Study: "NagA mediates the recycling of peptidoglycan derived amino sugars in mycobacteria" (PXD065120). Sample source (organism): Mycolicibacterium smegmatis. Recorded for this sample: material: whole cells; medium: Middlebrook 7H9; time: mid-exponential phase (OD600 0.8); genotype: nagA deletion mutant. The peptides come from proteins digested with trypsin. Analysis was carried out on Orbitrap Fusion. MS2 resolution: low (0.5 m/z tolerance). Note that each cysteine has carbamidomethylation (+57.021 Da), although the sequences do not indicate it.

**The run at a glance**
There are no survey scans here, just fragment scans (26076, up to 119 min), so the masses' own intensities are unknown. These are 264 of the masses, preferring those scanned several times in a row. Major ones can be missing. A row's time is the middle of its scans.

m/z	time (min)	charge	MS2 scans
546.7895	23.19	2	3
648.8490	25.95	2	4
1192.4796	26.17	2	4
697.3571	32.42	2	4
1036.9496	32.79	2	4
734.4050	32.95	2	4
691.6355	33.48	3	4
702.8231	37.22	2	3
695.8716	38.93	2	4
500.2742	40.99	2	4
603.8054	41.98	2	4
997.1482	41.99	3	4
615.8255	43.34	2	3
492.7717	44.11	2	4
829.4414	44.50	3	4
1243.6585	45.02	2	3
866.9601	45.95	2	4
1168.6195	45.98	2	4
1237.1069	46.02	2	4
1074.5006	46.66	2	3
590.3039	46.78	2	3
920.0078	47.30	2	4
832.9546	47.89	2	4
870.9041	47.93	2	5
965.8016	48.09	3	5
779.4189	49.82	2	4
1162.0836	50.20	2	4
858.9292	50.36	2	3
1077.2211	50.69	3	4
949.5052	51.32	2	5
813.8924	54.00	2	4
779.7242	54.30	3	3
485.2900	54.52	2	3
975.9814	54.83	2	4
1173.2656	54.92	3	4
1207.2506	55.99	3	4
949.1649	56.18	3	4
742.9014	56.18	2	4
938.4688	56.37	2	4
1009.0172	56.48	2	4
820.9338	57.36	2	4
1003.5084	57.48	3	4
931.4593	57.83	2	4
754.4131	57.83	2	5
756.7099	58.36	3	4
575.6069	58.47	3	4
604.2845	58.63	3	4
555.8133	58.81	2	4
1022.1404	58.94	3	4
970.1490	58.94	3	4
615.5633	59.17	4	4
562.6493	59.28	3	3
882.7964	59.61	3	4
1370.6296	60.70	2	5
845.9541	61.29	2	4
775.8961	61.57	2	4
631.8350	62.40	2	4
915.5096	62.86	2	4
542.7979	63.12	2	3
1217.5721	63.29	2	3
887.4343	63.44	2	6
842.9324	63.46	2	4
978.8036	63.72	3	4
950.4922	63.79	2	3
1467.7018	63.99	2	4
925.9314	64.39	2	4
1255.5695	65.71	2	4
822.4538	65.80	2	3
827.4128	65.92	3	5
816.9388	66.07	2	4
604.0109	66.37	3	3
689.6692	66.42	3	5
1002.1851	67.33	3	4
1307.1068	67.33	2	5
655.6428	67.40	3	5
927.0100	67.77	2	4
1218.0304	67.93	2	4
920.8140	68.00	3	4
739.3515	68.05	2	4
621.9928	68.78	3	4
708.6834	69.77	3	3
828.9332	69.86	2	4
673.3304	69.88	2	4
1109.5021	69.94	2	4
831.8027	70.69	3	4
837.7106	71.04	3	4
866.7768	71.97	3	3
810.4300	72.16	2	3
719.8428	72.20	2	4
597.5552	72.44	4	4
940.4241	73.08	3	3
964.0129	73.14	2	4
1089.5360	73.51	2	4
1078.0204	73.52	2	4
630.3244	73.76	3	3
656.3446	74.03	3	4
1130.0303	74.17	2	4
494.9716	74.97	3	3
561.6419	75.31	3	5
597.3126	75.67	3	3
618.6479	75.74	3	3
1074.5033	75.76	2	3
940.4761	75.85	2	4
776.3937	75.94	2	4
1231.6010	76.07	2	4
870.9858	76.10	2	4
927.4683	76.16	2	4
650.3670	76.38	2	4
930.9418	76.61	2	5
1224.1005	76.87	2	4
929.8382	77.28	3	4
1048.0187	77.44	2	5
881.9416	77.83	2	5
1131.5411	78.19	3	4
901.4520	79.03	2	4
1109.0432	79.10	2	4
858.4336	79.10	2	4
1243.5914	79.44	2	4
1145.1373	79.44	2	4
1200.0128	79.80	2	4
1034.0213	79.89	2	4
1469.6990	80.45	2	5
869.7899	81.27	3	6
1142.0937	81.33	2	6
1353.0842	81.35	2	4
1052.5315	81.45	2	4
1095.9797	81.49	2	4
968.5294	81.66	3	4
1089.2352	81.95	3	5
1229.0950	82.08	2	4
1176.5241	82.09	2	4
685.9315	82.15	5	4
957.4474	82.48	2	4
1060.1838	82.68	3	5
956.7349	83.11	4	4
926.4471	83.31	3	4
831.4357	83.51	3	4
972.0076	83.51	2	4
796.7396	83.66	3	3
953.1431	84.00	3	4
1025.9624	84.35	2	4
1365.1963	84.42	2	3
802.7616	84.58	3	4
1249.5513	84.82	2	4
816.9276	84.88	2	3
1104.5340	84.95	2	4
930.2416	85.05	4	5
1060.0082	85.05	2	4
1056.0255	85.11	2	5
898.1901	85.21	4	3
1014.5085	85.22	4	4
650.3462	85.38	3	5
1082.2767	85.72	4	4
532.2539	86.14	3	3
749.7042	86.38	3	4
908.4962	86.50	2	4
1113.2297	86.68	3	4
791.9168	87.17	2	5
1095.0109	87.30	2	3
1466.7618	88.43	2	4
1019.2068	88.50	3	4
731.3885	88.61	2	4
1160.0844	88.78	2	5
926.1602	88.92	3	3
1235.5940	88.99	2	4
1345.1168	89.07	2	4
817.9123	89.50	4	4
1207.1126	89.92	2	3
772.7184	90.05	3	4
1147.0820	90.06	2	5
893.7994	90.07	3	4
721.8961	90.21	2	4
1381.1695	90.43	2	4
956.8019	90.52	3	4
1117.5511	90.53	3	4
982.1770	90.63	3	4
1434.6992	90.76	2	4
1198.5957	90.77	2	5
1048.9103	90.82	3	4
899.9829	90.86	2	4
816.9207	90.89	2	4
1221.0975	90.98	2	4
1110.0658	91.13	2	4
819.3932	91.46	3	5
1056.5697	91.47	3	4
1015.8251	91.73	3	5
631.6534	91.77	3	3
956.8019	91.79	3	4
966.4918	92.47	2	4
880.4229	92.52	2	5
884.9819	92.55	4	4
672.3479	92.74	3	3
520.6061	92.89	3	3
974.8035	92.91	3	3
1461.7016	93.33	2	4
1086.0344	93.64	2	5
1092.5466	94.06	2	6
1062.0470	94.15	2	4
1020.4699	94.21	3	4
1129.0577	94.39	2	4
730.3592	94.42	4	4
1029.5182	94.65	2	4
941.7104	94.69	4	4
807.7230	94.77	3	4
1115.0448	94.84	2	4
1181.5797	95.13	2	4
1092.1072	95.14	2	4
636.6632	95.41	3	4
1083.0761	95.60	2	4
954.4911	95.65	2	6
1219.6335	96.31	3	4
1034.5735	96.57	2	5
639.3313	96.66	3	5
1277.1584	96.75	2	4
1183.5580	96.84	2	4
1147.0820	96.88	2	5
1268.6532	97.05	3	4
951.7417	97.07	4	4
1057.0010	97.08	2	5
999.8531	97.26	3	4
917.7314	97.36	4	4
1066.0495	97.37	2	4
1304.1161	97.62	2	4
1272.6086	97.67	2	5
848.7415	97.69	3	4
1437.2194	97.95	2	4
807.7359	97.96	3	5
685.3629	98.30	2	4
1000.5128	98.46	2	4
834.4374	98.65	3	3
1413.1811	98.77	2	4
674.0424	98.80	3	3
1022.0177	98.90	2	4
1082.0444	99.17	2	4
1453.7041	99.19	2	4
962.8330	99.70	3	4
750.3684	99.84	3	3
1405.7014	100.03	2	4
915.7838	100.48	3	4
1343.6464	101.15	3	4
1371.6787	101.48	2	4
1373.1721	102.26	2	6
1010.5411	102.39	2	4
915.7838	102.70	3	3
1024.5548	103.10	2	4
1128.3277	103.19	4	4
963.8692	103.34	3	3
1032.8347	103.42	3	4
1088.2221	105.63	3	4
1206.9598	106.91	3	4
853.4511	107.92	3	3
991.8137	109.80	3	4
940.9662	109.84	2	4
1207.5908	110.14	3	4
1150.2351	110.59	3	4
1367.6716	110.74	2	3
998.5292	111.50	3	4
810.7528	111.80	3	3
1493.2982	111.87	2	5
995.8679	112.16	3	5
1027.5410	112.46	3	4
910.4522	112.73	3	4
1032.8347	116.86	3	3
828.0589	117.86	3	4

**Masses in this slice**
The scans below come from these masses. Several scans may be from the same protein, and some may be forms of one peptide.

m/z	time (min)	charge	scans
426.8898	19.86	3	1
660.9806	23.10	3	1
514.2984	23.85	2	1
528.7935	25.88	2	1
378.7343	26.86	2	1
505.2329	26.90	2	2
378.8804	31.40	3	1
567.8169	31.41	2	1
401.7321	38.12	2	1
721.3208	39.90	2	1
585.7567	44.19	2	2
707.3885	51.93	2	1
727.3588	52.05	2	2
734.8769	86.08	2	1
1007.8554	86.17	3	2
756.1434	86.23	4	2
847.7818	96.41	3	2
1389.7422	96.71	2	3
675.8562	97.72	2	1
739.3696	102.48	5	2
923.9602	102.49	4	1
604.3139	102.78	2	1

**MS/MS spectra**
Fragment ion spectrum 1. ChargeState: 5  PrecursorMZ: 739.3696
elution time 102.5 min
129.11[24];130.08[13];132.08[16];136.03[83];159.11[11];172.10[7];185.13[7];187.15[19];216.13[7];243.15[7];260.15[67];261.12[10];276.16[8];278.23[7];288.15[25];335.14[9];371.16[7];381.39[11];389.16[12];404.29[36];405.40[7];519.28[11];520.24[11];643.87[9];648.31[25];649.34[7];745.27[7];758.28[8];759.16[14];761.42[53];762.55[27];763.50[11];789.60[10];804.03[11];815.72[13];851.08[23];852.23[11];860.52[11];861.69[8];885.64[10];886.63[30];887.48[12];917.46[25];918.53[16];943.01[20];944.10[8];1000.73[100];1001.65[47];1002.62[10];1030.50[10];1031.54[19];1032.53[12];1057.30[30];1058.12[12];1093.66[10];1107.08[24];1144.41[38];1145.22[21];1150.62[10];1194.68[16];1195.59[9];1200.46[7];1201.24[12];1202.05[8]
Proposed sequence: TWDDYSVERDTVQAHLAALDLVYNGVIEDTRK
Conf.: highly likely, 90%
Source protein: DNA protection during starvation protein (dps, A0R692)
Interpreted peaks: 129.11 is y1-H2O; 136.03 is imm. Y; 159.11 is imm. W; 260.15 is a2; 288.15 is b2; 381.39 is y6^2+; 404.29 is y3; 405.40 is y3 isotope; 519.28 is y4; 648.31 is y5; 649.34 is y5 isotope; 761.42 is y6; 762.55 is y6 isotope; 860.52 is y7; 917.46 is y8; 918.53 is y8 isotope; 943.01 is y25^3+; 1031.54 is y9; 1032.53 is y9 isotope; 1144.41 is b20^2+; 1194.68 is y10; 1195.59 is y10 isotope; 1200.46 is b21^2+

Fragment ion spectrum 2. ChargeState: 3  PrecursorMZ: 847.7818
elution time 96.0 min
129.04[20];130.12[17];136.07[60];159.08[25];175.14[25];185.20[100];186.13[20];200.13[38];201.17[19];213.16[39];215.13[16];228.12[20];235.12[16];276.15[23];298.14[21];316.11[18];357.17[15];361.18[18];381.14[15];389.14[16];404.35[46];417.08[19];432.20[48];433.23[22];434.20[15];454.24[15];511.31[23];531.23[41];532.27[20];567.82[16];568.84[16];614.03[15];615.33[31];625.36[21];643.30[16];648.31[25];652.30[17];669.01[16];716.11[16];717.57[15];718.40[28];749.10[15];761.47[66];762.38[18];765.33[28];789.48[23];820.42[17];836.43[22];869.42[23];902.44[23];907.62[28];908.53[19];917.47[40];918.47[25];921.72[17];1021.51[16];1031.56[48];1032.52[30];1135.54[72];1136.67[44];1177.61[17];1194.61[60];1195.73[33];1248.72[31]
Compared with scan 1, the neutral mass is about 1151.49 Da lighter. Shared peaks include that scan's y3, y5, y6, y8, y9 and y10.
Proposed sequence: DTVQAHLAALDLVYNGVIEDTRK
Conf.: almost certain, 98%
Source protein: DNA protection during starvation protein (dps, A0R692)
Interpreted peaks: 136.07 is imm. Y; 298.14 is b3-H2O; 316.11 is b3; 404.35 is y3; 432.20 is y11^3+; 454.24 is b9^2+; 648.31 is y5; 652.30 is b6; 761.47 is y6; 762.38 is y6 isotope; 765.33 is b7; 836.43 is b8; 917.47 is y8; 918.47 is y8 isotope; 1031.56 is y9; 1032.52 is y9 isotope; 1135.54 is b11; 1136.67 is b11 isotope; 1177.61 is y10-NH3; 1194.61 is y10; 1195.73 is y10 isotope; 1248.72 is b12

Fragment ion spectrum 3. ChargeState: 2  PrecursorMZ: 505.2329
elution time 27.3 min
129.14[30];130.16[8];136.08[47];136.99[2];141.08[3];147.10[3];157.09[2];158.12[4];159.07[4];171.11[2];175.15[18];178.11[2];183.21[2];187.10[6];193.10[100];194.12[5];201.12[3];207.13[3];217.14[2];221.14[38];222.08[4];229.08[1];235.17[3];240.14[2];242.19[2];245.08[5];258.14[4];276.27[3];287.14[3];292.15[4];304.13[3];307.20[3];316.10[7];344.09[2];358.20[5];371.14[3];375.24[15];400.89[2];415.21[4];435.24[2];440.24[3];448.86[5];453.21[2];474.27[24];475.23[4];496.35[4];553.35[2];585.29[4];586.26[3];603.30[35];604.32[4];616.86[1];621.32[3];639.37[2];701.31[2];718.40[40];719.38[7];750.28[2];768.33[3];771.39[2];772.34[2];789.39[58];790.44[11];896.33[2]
Proposed sequence: GYADEVAER
Conf.: almost certain, 99%
Source protein: DNA protection during starvation protein (dps, A0R692)
Interpreted peaks: 136.08 is imm. Y; 158.12 is y1-NH3; 175.15 is y1; 193.10 is a2; 221.14 is b2; 287.14 is y2-NH3; 292.15 is b3; 304.13 is y2; 358.20 is y3-NH3; 375.24 is y3; 474.27 is y4; 475.23 is y4 isotope; 496.35 is p-H2O^2+; 585.29 is y5-H2O; 603.30 is y5; 604.32 is y5 isotope; 701.31 is y6-NH3; 718.40 is y6; 719.38 is y6 isotope; 771.39 is y7-H2O; 789.39 is y7; 790.44 is y7 isotope

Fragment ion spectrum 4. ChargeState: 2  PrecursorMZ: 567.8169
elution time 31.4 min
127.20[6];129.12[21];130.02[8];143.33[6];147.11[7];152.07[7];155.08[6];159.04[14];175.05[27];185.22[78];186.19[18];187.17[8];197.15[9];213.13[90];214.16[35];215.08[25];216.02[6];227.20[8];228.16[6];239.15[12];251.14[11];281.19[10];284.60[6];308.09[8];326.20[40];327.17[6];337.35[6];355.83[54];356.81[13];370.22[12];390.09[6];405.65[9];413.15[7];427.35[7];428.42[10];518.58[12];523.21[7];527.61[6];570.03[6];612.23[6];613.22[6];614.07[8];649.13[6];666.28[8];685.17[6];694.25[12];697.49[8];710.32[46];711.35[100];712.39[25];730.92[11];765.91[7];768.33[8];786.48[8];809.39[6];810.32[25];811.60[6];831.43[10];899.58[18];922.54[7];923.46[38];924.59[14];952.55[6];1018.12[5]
Proposed sequence: LVIVPGEHDR
Conf.: almost certain, 99%
Source protein: Biphenyl-2,3-diol 1,2-dioxygenase (MSMEG_6036, A0R522)
Interpreted peaks: 175.05 is y1; 185.22 is a2; 213.13 is b2; 308.09 is b3-H2O; 326.20 is b3; 355.83 is y6^2+; 405.65 is y7^2+; 427.35 is y3; 613.22 is y5; 710.32 is y6; 809.39 is y7; 922.54 is y8

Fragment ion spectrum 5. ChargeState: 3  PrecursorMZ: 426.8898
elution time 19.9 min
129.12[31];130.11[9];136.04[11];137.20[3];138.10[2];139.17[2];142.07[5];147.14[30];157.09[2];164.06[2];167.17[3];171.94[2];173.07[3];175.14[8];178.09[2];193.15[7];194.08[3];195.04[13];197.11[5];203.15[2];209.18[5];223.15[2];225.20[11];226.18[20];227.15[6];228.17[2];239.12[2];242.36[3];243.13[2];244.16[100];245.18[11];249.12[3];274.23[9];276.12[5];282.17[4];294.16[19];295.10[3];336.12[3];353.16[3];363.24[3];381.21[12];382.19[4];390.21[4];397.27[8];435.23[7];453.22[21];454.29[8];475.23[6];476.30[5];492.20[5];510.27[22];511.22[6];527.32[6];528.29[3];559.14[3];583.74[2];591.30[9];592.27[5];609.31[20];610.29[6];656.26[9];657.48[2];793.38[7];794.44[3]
Proposed sequence: ITASLHEHSQR
Conf.: highly likely, 90%
Source protein: Aminoglycoside phosphotransferase (MSMEG_0270, A0QP47)
Interpreted peaks: 175.14 is y1; 197.11 is b2-H2O; 390.21 is y3; 397.27 is y6^2+; 510.27 is y4-NH3; 511.22 is y4-NH3 isotope; 527.32 is y4; 656.26 is y5; 793.38 is y6; 794.44 is y6 isotope

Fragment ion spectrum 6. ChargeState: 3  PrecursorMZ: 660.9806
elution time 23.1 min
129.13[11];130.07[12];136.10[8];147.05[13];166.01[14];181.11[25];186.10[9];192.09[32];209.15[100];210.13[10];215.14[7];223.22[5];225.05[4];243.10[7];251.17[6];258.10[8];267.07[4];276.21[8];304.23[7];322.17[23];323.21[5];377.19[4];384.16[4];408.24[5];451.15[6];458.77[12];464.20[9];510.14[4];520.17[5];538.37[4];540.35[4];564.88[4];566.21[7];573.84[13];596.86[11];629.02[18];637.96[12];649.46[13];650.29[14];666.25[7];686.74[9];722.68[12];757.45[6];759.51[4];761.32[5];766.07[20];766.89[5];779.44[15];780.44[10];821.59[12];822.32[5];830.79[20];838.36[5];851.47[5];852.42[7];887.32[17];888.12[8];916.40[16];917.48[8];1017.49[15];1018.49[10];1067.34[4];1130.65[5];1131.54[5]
Proposed sequence: AHLESAGGQLTHEGQ(deam)STEK
Conf.: highly likely, 95%
Source protein: DNA protection during starvation protein (dps, A0R692)
Interpreted peaks: 129.13 is y1-H2O; 130.07 is y1-NH3; 147.05 is y1; 181.11 is a2; 192.09 is b2-NH3; 209.15 is b2; 258.10 is y2-H2O; 276.21 is y2; 304.23 is b3-H2O; 322.17 is b3; 377.19 is y3; 451.15 is b4; 458.77 is y8^2+; 464.20 is y4; 520.17 is b5-H2O; 538.37 is b5; 649.46 is y12-H2O^2+; 650.29 is y6; 686.74 is y13^2+; 722.68 is y14^2+; 759.51 is b15^2+; 761.32 is y7-H2O; 766.07 is y15^2+; 779.44 is y7; 821.59 is y16-H2O^2+; 830.79 is y16^2+; 851.47 is b9; 887.32 is y17^2+; 916.40 is y8; 917.48 is y8 isotope; 1017.49 is y9; 1018.49 is y9 isotope; 1130.65 is y10

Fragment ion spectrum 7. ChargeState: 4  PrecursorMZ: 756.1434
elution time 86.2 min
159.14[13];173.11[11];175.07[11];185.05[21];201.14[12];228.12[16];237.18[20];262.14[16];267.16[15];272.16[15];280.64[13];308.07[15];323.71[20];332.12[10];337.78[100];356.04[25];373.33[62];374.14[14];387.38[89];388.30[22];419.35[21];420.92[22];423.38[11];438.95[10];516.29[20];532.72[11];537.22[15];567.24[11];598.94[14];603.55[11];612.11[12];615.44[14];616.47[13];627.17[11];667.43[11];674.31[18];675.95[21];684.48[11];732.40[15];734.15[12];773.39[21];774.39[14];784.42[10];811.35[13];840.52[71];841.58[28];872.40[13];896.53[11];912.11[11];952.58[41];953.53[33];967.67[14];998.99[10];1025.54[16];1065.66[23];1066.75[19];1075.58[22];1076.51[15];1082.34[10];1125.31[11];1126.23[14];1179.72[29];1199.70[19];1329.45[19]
Proposed sequence: HVHWNVVGPNFIGVHEMIDPQVELVR
Conf.: almost certain, 99%
Source protein: DNA protection during starvation protein (dps, A0R692)
Interpreted peaks: 159.14 is imm. W; 175.07 is y1; 237.18 is b2; 280.64 is b4^2+; 337.78 is b5^2+; 387.38 is y3; 388.30 is y3 isotope; 420.92 is y7^2+; 516.29 is y4; 615.44 is y5; 674.31 is b5; 773.39 is b6; 774.39 is b6 isotope; 811.35 is y14^2+; 840.52 is y7; 841.58 is y7 isotope; 872.40 is b7; 912.11 is b16^2+; 1075.58 is y19^2+; 1125.31 is y20^2+; 1199.70 is y10

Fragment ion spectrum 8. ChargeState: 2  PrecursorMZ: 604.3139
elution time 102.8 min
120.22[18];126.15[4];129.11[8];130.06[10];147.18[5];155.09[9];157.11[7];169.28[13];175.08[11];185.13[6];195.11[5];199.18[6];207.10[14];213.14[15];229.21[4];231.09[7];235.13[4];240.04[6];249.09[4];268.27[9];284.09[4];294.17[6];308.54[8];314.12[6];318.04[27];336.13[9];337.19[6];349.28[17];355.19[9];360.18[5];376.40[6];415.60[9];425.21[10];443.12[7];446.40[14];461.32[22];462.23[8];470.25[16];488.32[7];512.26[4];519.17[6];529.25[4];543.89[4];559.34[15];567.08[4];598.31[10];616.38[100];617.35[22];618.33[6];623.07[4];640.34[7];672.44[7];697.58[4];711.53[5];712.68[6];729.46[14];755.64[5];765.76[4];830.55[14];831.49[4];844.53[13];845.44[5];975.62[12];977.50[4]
Proposed sequence: (ac)-TSFTIPGLSDK
Conf.: almost certain, 99%
Source protein: DNA protection during starvation protein (dps, A0R692)
Interpreted peaks: 120.22 is imm. F; 129.11 is y1-H2O; 130.06 is y1-NH3; 147.18 is y1; 213.14 is b2-H2O; 231.09 is b2; 349.28 is y3; 360.18 is b3-H2O; 461.32 is b4-H2O; 598.31 is y6-H2O; 616.38 is y6; 617.35 is y6 isotope; 711.53 is y7-H2O; 729.46 is y7; 830.55 is y8; 977.50 is y9

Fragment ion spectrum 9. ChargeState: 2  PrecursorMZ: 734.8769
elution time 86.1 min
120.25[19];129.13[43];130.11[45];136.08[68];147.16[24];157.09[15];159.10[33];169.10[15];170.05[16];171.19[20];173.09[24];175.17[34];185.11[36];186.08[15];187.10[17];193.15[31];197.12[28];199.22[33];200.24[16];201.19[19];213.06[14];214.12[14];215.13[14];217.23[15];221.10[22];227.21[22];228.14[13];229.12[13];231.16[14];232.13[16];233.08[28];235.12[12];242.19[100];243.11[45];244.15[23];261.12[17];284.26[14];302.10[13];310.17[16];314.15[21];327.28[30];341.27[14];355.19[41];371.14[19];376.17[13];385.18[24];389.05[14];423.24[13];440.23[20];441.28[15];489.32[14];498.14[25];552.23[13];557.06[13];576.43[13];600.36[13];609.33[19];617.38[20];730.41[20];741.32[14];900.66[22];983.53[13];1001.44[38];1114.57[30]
Proposed sequence: GALLLMEDQLAAHS
Conf.: almost certain, 99%
Source protein: protein-glutamate O-methyltransferase (MSMEI_5400, I7GED7)
Interpreted peaks: 129.13 is b2; 242.19 is b3; 243.11 is y2; 314.15 is y3; 327.28 is a4; 355.19 is b4; 371.14 is y7^2+; 385.18 is y4; 498.14 is y5; 609.33 is y6-NH3; 741.32 is y7; 1001.44 is y9; 1114.57 is y10

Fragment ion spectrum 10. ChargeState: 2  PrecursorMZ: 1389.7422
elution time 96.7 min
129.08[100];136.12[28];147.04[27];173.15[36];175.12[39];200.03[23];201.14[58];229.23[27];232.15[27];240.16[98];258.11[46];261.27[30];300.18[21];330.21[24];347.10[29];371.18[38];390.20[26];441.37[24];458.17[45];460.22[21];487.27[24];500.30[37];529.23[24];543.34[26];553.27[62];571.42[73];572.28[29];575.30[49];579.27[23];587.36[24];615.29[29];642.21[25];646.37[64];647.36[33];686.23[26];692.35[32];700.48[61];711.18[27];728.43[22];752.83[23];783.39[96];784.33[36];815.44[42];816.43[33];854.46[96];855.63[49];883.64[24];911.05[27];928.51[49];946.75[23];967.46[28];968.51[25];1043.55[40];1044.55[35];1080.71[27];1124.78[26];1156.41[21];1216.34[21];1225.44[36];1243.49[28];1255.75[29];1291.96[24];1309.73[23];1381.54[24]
Proposed sequence: SIEKLEDLDLVSQDLLIAHAGELEK
Conf.: almost certain, 99%
Source protein: DNA protection during starvation protein (dps, A0R692)
Interpreted peaks: 129.08 is y1-H2O; 147.04 is y1; 173.15 is a2; 201.14 is b2; 330.21 is b3; 441.37 is b4-NH3; 458.17 is b4; 500.30 is y4-H2O; 543.34 is a5; 553.27 is b5-H2O; 571.42 is b5; 572.28 is b5 isotope; 575.30 is y5; 646.37 is y6; 647.36 is y6 isotope; 700.48 is b6; 783.39 is y7; 784.33 is y7 isotope; 815.44 is b7; 854.46 is y8; 855.63 is y8 isotope; 928.51 is b8; 967.46 is y9; 1043.55 is b9; 1080.71 is y10; 1216.34 is y22-H2O^2+; 1225.44 is y22^2+; 1255.75 is b11

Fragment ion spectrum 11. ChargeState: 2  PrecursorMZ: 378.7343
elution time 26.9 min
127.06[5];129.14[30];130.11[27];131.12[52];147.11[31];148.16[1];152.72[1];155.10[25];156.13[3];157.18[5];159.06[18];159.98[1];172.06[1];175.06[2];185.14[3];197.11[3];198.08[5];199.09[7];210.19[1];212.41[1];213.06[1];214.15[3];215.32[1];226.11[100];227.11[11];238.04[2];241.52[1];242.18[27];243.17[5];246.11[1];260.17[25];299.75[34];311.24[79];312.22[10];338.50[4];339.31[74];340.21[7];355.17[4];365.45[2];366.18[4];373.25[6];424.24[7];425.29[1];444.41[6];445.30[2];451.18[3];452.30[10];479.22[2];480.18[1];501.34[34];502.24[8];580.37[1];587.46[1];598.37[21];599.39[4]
Proposed sequence: GTPGAIIK
Conf.: almost certain, 99%
Source protein: DNA protection during starvation protein (dps, A0R692)
Interpreted peaks: 129.14 is y1-H2O; 131.12 is a2; 147.11 is y1; 159.06 is b2; 238.04 is b3-H2O; 242.18 is y2-H2O; 260.17 is y2; 299.75 is y6^2+; 355.17 is y3-H2O; 366.18 is b5-H2O; 373.25 is y3; 444.41 is y4; 445.30 is y4 isotope; 479.22 is b6-H2O; 501.34 is y5; 502.24 is y5 isotope; 598.37 is y6; 599.39 is y6 isotope

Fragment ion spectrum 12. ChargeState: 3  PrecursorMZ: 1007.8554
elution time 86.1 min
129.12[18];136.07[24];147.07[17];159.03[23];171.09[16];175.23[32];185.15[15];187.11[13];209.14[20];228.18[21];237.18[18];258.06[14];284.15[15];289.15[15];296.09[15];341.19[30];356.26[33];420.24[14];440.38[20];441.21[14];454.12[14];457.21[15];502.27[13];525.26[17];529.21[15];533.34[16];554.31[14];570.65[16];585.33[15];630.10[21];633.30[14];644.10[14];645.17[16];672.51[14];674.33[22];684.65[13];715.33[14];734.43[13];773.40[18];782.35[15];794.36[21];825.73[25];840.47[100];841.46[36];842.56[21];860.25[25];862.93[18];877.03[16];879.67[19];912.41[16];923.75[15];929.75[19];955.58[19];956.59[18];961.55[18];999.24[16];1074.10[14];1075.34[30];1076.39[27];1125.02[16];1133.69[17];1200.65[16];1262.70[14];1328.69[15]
Same neutral mass as scan 7, at another charge and at about the same time. Recurring here: scan 7's b2, b5, b6, y1, y7 and y20^2+.
Proposed sequence: HVHWNVVGPNFIGVHEMIDPQVELVR
Conf.: almost certain, 99%
Source protein: DNA protection during starvation protein (dps, A0R692)
Interpreted peaks: 159.03 is imm. W; 175.23 is y1; 209.14 is a2; 237.18 is b2; 356.26 is b3-H2O; 674.33 is b5; 773.40 is b6; 840.47 is y7; 841.46 is y7 isotope; 912.41 is b16^2+ or b8-NH3; 955.58 is y8; 1125.02 is y20^2+; 1328.69 is y11

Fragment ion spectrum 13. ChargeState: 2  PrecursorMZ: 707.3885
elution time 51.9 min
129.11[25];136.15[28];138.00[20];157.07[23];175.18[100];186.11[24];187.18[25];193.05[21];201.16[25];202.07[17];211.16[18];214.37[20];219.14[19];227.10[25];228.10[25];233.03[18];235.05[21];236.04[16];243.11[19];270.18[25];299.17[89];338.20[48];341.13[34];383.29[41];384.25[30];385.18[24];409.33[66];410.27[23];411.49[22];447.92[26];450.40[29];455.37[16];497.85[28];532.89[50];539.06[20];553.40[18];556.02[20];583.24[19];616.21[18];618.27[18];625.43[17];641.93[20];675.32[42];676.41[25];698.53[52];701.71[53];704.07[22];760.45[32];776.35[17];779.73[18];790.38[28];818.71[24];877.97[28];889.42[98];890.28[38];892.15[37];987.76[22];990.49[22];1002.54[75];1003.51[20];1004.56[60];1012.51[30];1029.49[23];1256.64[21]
Proposed sequence: LANLLVDSSTPQR
Conf.: almost certain, 98%
Source protein: Aminoglycoside phosphotransferase (MSMEG_0270, A0QP47)
Interpreted peaks: 157.07 is y1-H2O or a2; 175.18 is y1; 299.17 is b3; 338.20 is y6^2+; 675.32 is y6; 698.53 is p-H2O^2+; 790.38 is y7; 889.42 is y8; 890.28 is y8 isotope; 1002.54 is y9; 1003.51 is y9 isotope

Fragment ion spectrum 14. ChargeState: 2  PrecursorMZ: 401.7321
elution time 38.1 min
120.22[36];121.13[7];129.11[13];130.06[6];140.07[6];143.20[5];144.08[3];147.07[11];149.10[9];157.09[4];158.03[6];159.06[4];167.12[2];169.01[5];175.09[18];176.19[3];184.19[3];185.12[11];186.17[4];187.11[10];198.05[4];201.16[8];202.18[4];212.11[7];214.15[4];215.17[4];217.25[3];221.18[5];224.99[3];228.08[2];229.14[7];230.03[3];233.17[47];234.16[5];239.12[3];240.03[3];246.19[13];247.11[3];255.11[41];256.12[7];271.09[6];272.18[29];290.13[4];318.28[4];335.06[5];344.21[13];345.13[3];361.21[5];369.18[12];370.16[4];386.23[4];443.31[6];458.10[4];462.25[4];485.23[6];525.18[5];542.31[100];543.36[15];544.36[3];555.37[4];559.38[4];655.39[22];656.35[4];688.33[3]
Proposed sequence: FLGVNPR
Conf.: almost certain, 99%
Source protein: Biphenyl-2,3-diol 1,2-dioxygenase (MSMEG_6036, A0R522)
Interpreted peaks: 157.09 is y1-H2O; 175.09 is y1; 233.17 is a2; 255.11 is y2-NH3; 272.18 is y2; 290.13 is a3; 318.28 is b3; 369.18 is y3-NH3; 370.16 is y3-NH3 isotope; 386.23 is y3; 485.23 is y4; 542.31 is y5; 543.36 is y5 isotope; 655.39 is y6; 656.35 is y6 isotope

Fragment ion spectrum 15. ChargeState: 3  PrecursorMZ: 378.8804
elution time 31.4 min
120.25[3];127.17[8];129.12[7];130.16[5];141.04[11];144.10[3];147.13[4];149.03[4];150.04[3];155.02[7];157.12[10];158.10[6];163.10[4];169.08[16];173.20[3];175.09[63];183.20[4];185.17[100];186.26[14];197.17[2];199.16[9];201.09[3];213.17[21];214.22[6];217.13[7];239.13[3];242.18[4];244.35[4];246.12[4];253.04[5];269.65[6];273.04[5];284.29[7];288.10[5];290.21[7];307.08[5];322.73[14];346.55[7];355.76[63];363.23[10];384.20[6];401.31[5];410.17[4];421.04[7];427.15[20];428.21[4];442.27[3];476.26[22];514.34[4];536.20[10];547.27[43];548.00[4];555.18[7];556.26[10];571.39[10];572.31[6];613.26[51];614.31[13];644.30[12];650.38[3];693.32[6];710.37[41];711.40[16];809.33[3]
The same neutral mass as scan 4, at another charge and at about the same time. Recurring here: that scan's b2, y1, y3, y5, y6, y6^2+ and y7.
Proposed sequence: LVIVPGEHDR
Conf.: almost certain, 99%
Source protein: Biphenyl-2,3-diol 1,2-dioxygenase (MSMEG_6036, A0R522)
Interpreted peaks: 157.12 is y1-H2O; 175.09 is y1; 185.17 is a2; 213.17 is b2; 355.76 is y6^2+; 410.17 is y3-NH3; 427.15 is y3; 428.21 is y3 isotope; 556.26 is y4; 613.26 is y5; 614.31 is y5 isotope; 710.37 is y6; 711.40 is y6 isotope; 809.33 is y7

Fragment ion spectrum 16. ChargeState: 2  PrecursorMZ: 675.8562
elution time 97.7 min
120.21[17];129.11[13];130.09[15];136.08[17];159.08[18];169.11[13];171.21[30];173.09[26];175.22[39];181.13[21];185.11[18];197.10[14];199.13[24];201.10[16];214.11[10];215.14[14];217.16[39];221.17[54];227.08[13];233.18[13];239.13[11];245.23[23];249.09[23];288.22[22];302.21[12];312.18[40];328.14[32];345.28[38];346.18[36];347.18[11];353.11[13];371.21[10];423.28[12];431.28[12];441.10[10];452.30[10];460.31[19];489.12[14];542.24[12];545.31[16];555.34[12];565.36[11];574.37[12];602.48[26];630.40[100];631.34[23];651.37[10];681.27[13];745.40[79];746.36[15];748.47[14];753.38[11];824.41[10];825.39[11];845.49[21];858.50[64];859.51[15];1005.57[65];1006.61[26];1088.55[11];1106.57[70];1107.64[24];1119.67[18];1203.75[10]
Proposed sequence: FPTFLDGIDAVR
Conf.: almost certain, 99%
Source protein: Putative pterin-4-alpha-carbinolamine dehydratase (MSMEG_5150, A0R2K7)
Interpreted peaks: 175.22 is y1; 217.16 is a2; 227.08 is b2-H2O; 245.23 is b2; 328.14 is b3-H2O; 345.28 is y3; 460.31 is y4; 555.34 is y5-H2O; 602.48 is y11^2+; 630.40 is y6; 631.34 is y6 isotope; 745.40 is y7; 746.36 is y7 isotope; 858.50 is y8; 859.51 is y8 isotope; 1005.57 is y9; 1106.57 is y10; 1107.64 is y10 isotope; 1203.75 is y11

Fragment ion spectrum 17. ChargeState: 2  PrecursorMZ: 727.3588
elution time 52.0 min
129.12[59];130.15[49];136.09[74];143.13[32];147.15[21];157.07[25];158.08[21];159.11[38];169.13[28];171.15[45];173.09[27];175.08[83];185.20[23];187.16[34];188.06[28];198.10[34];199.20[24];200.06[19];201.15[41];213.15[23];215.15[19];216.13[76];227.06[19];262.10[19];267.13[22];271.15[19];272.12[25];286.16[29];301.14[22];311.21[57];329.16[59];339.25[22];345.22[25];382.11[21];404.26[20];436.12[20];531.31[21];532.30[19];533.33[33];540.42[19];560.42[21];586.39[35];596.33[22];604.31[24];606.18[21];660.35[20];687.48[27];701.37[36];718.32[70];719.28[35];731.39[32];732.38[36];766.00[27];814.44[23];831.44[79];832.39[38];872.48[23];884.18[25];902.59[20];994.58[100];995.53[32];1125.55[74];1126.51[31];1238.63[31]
Proposed sequence: NTLMYLNAETQR
Conf.: almost certain, 99%
Source protein: protein-glutamate O-methyltransferase (MSMEI_5400, I7GED7)
Interpreted peaks: 136.09 is imm. Y; 157.07 is y1-H2O; 175.08 is y1; 198.10 is b2-H2O; 216.13 is b2; 286.16 is y2-NH3; 301.14 is a3; 311.21 is b3-H2O; 329.16 is b3; 404.26 is y3; 533.33 is y4; 604.31 is y5; 606.18 is b5-NH3; 814.44 is y7-NH3; 831.44 is y7; 832.39 is y7 isotope; 994.58 is y8; 995.53 is y8 isotope; 1125.55 is y9; 1126.51 is y9 isotope; 1238.63 is y10

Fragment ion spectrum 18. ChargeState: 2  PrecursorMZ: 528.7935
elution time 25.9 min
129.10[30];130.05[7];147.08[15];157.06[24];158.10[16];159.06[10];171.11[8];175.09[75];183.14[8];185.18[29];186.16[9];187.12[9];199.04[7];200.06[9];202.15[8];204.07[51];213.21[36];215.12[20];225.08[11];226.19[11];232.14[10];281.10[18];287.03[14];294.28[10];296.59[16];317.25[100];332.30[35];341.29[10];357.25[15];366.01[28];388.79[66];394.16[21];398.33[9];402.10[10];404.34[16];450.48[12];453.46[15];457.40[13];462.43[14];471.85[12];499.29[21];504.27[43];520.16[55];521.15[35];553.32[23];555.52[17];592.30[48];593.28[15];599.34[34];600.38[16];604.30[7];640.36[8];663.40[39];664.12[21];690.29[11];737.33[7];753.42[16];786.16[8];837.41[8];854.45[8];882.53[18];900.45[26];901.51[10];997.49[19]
Proposed sequence: RPLADSLER
Conf.: almost certain, 99%
Source protein: Short-chain dehydrogenase/reductase SDR (MSMEI_1041, I7G2Y6)
Interpreted peaks: 129.10 is a1; 157.06 is y1-H2O; 175.09 is y1; 226.19 is a2; 504.27 is y4; 520.16 is p-H2O^2+; 553.32 is b5; 640.36 is b6; 690.29 is y6; 753.42 is b7; 854.45 is a8; 882.53 is b8; 900.45 is y8; 901.51 is y8 isotope

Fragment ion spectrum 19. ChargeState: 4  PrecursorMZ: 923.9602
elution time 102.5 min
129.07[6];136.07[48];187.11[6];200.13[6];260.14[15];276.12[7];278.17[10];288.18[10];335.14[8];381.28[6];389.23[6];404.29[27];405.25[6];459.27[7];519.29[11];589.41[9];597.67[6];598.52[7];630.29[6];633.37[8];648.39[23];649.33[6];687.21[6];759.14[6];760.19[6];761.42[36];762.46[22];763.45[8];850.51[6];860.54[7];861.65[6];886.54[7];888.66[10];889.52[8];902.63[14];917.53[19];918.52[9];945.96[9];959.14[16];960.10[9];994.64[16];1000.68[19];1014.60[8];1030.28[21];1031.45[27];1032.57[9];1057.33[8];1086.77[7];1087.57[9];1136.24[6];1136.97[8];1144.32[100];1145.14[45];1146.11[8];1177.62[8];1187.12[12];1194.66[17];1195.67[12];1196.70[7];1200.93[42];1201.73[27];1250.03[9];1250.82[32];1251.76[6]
The same neutral mass as scan 1, at another charge and at about the same time. The peaks in common include that scan's y4, y5, y6, y6^2+, y7, y8, y9 and y10.
Proposed sequence: TWDDYSVERDTVQAHLAALDLVYNGVIEDTRK
Conf.: almost certain, 99%
Source protein: DNA protection during starvation protein (dps, A0R692)
Interpreted peaks: 129.07 is y1-H2O; 136.07 is imm. Y; 260.14 is a2 or y4^2+; 288.18 is b2; 381.28 is y6^2+; 404.29 is y3; 405.25 is y3 isotope; 459.27 is y8^2+; 519.29 is y4; 630.29 is y5-H2O; 648.39 is y5; 649.33 is y5 isotope; 761.42 is y6; 762.46 is y6 isotope; 860.54 is y7; 902.63 is b15^2+; 917.53 is y8; 918.52 is y8 isotope; 945.96 is y17^2+; 959.14 is b16^2+; 994.64 is b17^2+; 1030.28 is b18^2+; 1031.45 is y9; 1032.57 is y9 isotope; 1086.77 is b19^2+; 1144.32 is b20^2+; 1177.62 is y10-NH3; 1194.66 is y10; 1195.67 is y10 isotope; 1200.93 is b21^2+; 1250.03 is b22^2+

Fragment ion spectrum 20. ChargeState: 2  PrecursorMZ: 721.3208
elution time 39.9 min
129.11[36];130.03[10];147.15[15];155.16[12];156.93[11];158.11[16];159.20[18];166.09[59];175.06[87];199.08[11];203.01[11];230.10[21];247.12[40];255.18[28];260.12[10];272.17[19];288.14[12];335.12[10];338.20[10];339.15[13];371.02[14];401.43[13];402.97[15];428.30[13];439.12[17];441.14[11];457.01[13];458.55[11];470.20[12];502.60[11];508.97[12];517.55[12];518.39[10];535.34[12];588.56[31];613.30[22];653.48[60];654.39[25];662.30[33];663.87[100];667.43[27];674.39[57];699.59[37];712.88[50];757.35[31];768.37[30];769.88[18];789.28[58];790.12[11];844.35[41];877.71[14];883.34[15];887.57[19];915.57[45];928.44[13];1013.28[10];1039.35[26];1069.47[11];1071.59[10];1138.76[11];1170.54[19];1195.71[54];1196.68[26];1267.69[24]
Proposed sequence: DRTWDDYSVER
Conf.: almost certain, 99%
Source protein: DNA protection during starvation protein (dps, A0R692)
Interpreted peaks: 158.11 is y1-NH3; 159.20 is imm. W; 175.06 is y1; 255.18 is b2-NH3; 272.17 is b2; 535.34 is y8^2+; 653.48 is y5; 654.39 is y5 isotope; 663.87 is y10^2+; 674.39 is b5; 768.37 is y6; 789.28 is b6; 790.12 is b6 isotope; 883.34 is y7; 1039.35 is b8; 1069.47 is y8; 1170.54 is y9; 1267.69 is b10

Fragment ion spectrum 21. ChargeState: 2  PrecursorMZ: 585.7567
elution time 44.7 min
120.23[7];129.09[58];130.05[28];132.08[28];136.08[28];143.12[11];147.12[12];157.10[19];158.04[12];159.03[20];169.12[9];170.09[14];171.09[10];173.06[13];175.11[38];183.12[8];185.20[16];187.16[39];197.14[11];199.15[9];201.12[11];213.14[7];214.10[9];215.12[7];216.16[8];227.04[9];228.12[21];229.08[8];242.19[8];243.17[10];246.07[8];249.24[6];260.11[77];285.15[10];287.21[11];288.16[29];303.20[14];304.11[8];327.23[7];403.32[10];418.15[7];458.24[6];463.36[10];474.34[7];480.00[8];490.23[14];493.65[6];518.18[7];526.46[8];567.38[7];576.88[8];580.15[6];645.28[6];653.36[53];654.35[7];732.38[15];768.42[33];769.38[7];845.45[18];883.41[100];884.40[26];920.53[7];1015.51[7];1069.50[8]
Against scan 20, this peptide measures about 271.13 Da lighter. The peaks in common include scan 20's y1, y5, y6, y7 and y8. Shifted by that mass: that scan's b6 to 518.18 (b4 here).
Proposed sequence: TWDDYSVER
Conf.: almost certain, 99%
Source protein: DNA protection during starvation protein (dps, A0R692)
Interpreted peaks: 136.08 is imm. Y; 157.10 is y1-H2O; 159.03 is imm. W; 175.11 is y1; 260.11 is a2; 287.21 is y2-NH3; 288.16 is b2; 327.23 is y5^2+; 403.32 is y3 or b3; 490.23 is y4; 518.18 is b4; 576.88 is p-H2O^2+; 653.36 is y5; 654.35 is y5 isotope; 768.42 is y6; 769.38 is y6 isotope; 883.41 is y7; 884.40 is y7 isotope; 1069.50 is y8

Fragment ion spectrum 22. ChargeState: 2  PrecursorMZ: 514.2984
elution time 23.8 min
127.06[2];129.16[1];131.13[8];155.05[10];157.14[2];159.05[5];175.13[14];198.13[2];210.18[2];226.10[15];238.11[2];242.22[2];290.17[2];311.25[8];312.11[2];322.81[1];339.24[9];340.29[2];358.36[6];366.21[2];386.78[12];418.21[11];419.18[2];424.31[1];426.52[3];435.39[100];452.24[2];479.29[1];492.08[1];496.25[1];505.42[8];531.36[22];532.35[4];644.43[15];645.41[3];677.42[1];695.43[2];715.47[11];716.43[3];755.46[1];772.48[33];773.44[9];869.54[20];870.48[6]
Compared with scan 11, the neutral mass is about 271.13 Da heavier. Shared peaks include that scan's b2. Shifted by that mass: that scan's y1 to 418.21 (y3 here), y2 to 531.36 (y4 here), y3 to 644.43 (y5 here), y4 to 715.47 (y6 here), y5 to 772.48 (y7 here).
Proposed sequence: GTPGAIIKDR
Conf.: almost certain, 99%
Source protein: DNA protection during starvation protein (dps, A0R692)
Interpreted peaks: 131.13 is a2; 159.05 is b2; 175.13 is y1; 238.11 is b3-H2O; 290.17 is y2; 358.36 is y6^2+; 386.78 is y7^2+; 418.21 is y3; 419.18 is y3 isotope; 426.52 is y8-H2O^2+; 435.39 is y8^2+; 505.42 is p-H2O^2+; 531.36 is y4; 532.35 is y4 isotope; 644.43 is y5; 645.41 is y5 isotope; 715.47 is y6; 716.43 is y6 isotope; 772.48 is y7; 773.44 is y7 isotope; 869.54 is y8; 870.48 is y8 isotope

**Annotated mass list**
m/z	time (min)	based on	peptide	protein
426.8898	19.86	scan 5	ITASLHEHSQR	Aminoglycoside phosphotransferase (A0QP47)
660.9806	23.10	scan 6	AHLESAGGQLTHEGQ(deam)STEK	dps
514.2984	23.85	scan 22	GTPGAIIKDR	dps
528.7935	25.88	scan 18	RPLADSLER	Short-chain dehydrogenase/reductase SDR (I7G2Y6)
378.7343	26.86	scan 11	GTPGAIIK	dps
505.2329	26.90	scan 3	GYADEVAER	dps
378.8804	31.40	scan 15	LVIVPGEHDR	Biphenyl-2,3-diol 1,2-dioxygenase (A0R522)
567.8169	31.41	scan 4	LVIVPGEHDR	Biphenyl-2,3-diol 1,2-dioxygenase (A0R522)
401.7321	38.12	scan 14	FLGVNPR	Biphenyl-2,3-diol 1,2-dioxygenase (A0R522)
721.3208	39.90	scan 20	DRTWDDYSVER	dps
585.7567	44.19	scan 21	TWDDYSVER	dps
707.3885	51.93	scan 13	LANLLVDSSTPQR	Aminoglycoside phosphotransferase (A0QP47)
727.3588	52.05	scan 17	NTLMYLNAETQR	protein-glutamate O-methyltransferase (I7GED7)
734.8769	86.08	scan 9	GALLLMEDQLAAHS	protein-glutamate O-methyltransferase (I7GED7)
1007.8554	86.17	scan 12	HVHWNVVGPNFIGVHEMIDPQVELVR	dps
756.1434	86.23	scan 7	HVHWNVVGPNFIGVHEMIDPQVELVR	dps
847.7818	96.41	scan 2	DTVQAHLAALDLVYNGVIEDTRK	dps
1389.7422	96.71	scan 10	SIEKLEDLDLVSQDLLIAHAGELEK	dps
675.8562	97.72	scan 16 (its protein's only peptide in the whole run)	FPTFLDGIDAVR	MSMEG_5150 (rests on one peptide)
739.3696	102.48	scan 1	TWDDYSVERDTVQAHLAALDLVYNGVIEDTRK	dps
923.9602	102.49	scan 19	TWDDYSVERDTVQAHLAALDLVYNGVIEDTRK	dps
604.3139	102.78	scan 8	(ac)-TSFTIPGLSDK	dps

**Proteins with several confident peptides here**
- Scans 1, 2, 3, 6, 7, 8, 10, 11, 12, 19, 20, 21 and 22: 11 peptides of DNA protection during starvation protein (dps, A0R692). These scans cover residues 2-12, 37-71, 81-147 and 154-172 of its 183 residues.
- Scans 4, 14 and 15: 2 peptides of Biphenyl-2,3-diol 1,2-dioxygenase (MSMEG_6036, A0R522). These scans cover residues 51-60 and 192-198 of its 299 residues.
- Scans 5 and 13: 2 peptides of Aminoglycoside phosphotransferase (MSMEG_0270, A0QP47). These scans cover residues 133-143 and 214-226 of its 334 residues.
- Scans 9 and 17: 2 peptides of protein-glutamate O-methyltransferase (MSMEI_5400, I7GED7). These scans cover residues 250-261 and 640-653 of its 653 residues.